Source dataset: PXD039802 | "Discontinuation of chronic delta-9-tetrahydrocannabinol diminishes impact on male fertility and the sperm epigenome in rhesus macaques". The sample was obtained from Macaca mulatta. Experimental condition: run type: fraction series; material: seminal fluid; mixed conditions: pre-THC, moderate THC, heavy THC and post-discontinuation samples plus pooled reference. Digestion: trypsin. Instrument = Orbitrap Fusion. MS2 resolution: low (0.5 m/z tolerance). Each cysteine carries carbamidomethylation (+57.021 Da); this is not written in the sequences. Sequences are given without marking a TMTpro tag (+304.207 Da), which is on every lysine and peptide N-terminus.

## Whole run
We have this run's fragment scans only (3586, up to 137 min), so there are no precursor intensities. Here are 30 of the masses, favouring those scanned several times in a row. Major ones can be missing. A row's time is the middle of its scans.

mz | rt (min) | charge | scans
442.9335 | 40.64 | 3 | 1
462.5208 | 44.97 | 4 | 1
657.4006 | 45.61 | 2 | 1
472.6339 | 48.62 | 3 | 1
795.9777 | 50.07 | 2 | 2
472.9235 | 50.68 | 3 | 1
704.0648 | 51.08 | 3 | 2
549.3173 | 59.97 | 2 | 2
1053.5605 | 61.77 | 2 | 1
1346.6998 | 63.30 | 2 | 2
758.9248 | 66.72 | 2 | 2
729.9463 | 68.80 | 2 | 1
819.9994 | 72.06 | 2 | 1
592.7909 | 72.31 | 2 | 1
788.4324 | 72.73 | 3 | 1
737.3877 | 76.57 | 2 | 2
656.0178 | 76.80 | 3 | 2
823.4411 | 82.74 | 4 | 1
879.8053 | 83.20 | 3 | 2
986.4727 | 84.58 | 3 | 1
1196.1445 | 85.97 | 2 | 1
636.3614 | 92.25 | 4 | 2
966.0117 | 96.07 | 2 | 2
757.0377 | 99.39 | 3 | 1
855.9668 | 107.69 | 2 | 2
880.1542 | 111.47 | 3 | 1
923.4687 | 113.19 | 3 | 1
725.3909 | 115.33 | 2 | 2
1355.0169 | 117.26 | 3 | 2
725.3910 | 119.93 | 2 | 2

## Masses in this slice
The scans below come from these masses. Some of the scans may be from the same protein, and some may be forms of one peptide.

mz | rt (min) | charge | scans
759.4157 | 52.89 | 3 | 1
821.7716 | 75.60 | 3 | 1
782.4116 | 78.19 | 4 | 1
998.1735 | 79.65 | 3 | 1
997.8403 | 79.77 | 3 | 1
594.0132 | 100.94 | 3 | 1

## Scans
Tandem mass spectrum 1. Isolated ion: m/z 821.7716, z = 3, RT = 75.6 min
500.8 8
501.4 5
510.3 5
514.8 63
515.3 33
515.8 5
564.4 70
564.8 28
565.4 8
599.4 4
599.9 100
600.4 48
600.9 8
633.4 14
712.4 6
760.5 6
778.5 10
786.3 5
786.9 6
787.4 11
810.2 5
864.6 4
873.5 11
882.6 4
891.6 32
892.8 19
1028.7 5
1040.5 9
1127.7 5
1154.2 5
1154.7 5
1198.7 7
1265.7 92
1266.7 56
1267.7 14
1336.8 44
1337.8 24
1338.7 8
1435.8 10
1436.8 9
Proposed peptide: AEATTLHVAPQGTAMAVSTFR
Confidence: very likely, 90%
Peak assignments: y4 = 510.3; y8 = 882.6; y10 = 1040.5; y12 = 1265.7; y12++ = 633.4; y13 = 1336.8; y14 = 1435.8; y15++ = 786.9; b5 = 778.5; b6 = 891.6; b7 = 1028.7; b7++ = 514.8; b8 = 1127.7; b8++ = 564.4; b9 = 1198.7; b9++ = 599.9; b11++ = 712.4; y8-H2O = 864.6; b5-H2O = 760.5; b6-H2O = 873.5; y12 isotope = 1266.7; y13 isotope = 1337.8; y14 isotope = 1436.8

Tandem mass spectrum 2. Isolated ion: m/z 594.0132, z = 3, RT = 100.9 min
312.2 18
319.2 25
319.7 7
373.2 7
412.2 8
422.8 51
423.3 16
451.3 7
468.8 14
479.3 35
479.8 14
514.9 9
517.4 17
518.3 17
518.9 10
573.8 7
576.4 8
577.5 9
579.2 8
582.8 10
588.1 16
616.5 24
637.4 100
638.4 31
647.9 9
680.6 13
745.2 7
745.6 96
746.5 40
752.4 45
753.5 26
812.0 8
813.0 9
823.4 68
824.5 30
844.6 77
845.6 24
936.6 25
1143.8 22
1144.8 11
Proposed peptide: VLVEVLADPLDHR
Confidence: near certain, 99%
Peak assignments: y2 = 312.2; y5 = 637.4; y5++ = 319.2; y6 = 752.4; y7 = 823.4; y7++ = 412.2; y8 = 936.6; y8++ = 468.8; y10++ = 582.8; b2 = 517.4; b3 = 616.5; b4 = 745.6; b4++ = 373.2; b5 = 844.6; b5++ = 422.8; b6++ = 479.3; b7++ = 514.9; b8 = 1143.8; y10-H2O++ = 573.8; parent-H2O+++ = 588.1; y5 isotope = 638.4; b4 isotope = 746.5; y6 isotope = 753.5; y7 isotope = 824.5; b5 isotope = 845.6; b8 isotope = 1144.8

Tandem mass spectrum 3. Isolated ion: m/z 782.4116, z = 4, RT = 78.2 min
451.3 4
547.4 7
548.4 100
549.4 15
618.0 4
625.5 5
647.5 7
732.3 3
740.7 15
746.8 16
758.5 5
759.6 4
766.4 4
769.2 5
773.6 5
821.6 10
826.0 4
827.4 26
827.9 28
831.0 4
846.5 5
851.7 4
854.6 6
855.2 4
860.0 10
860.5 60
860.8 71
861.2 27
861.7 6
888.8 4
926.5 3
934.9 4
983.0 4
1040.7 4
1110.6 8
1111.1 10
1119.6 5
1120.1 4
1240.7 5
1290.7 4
Proposed peptide: KCSYTEDAQCIDGTIEVPK
Confidence: near certain, 99%
Peak assignments: y1 = 451.3; y2 = 548.4; y3 = 647.5; b7++ = 746.8; b9++ = 846.5; b10++ = 926.5; b11++ = 983.0; b12++ = 1040.7; b16++ = 1240.7; y4-H2O = 758.5; b14-H2O++ = 1110.6; y2 isotope = 549.4

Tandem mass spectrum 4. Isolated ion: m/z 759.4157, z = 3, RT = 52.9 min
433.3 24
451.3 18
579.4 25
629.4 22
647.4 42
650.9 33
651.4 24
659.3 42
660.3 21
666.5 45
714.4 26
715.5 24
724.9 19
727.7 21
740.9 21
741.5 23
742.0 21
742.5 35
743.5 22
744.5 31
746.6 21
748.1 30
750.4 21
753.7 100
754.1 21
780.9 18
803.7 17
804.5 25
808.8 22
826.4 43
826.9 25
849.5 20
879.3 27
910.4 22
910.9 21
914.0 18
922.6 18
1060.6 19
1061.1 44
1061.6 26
Proposed peptide: none found

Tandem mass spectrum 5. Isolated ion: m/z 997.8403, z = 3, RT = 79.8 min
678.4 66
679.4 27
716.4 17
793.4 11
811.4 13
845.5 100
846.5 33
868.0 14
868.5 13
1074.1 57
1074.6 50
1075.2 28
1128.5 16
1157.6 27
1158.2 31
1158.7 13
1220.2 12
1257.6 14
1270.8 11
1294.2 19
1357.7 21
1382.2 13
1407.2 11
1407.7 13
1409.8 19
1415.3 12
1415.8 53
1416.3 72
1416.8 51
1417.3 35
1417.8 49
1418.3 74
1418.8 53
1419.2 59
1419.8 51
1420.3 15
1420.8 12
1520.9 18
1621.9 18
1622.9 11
Proposed peptide: TFYEPGEEITYSCKPGYVSR
Confidence: near certain, 99%
Peak assignments: y6 = 678.4; y8 = 1270.8; y9 = 1357.7; y10 = 1520.9; y11 = 1621.9; y11++ = 811.4; y12++ = 868.0; y16++ = 1074.1; y18++ = 1220.2; b3 = 716.4; b4 = 845.5; b7 = 1128.5; b8 = 1257.6; b14++ = 1157.6; y6 isotope = 679.4; b4 isotope = 846.5; y11 isotope = 1622.9

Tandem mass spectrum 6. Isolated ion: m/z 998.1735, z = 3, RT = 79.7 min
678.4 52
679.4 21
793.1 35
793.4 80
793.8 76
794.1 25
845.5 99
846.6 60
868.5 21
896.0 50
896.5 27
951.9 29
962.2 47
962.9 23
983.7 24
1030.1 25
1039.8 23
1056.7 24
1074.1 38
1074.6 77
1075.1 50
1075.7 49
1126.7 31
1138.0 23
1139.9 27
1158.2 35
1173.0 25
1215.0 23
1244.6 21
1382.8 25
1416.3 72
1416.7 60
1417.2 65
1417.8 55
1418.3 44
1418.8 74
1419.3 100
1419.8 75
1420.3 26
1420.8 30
Proposed peptide: TFYEPGEEITYSCKPGYVSR via the M+1 peak
Confidence: long shot, 30%
Peak assignments: y6 = 678.4; y16++ = 1074.1; b4 = 845.5; y6 isotope = 679.4; b4 isotope = 846.6

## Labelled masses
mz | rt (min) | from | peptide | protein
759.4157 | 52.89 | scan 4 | unlabelled | -
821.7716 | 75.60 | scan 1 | AEATTLHVAPQGTAMAVSTFR | C8G
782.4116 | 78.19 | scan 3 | KCSYTEDAQCIDGTIEVPK | APOH
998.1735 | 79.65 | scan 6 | TFYEPGEEITYSCKPGYVSR via the M+1 peak (only a guess) | APOH, if the peptide is right
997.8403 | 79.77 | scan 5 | TFYEPGEEITYSCKPGYVSR | APOH
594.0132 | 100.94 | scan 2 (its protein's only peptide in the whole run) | VLVEVLADPLDHR | TREM2 (rests on one peptide)

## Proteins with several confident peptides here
- Scans 3 and 5: 2 peptides of Beta-2-glycoprotein 1 (APOH, F6UM69). These scans cover residues 66-85 and 332-350 of its 371 residues. Scan 6 may belong here too.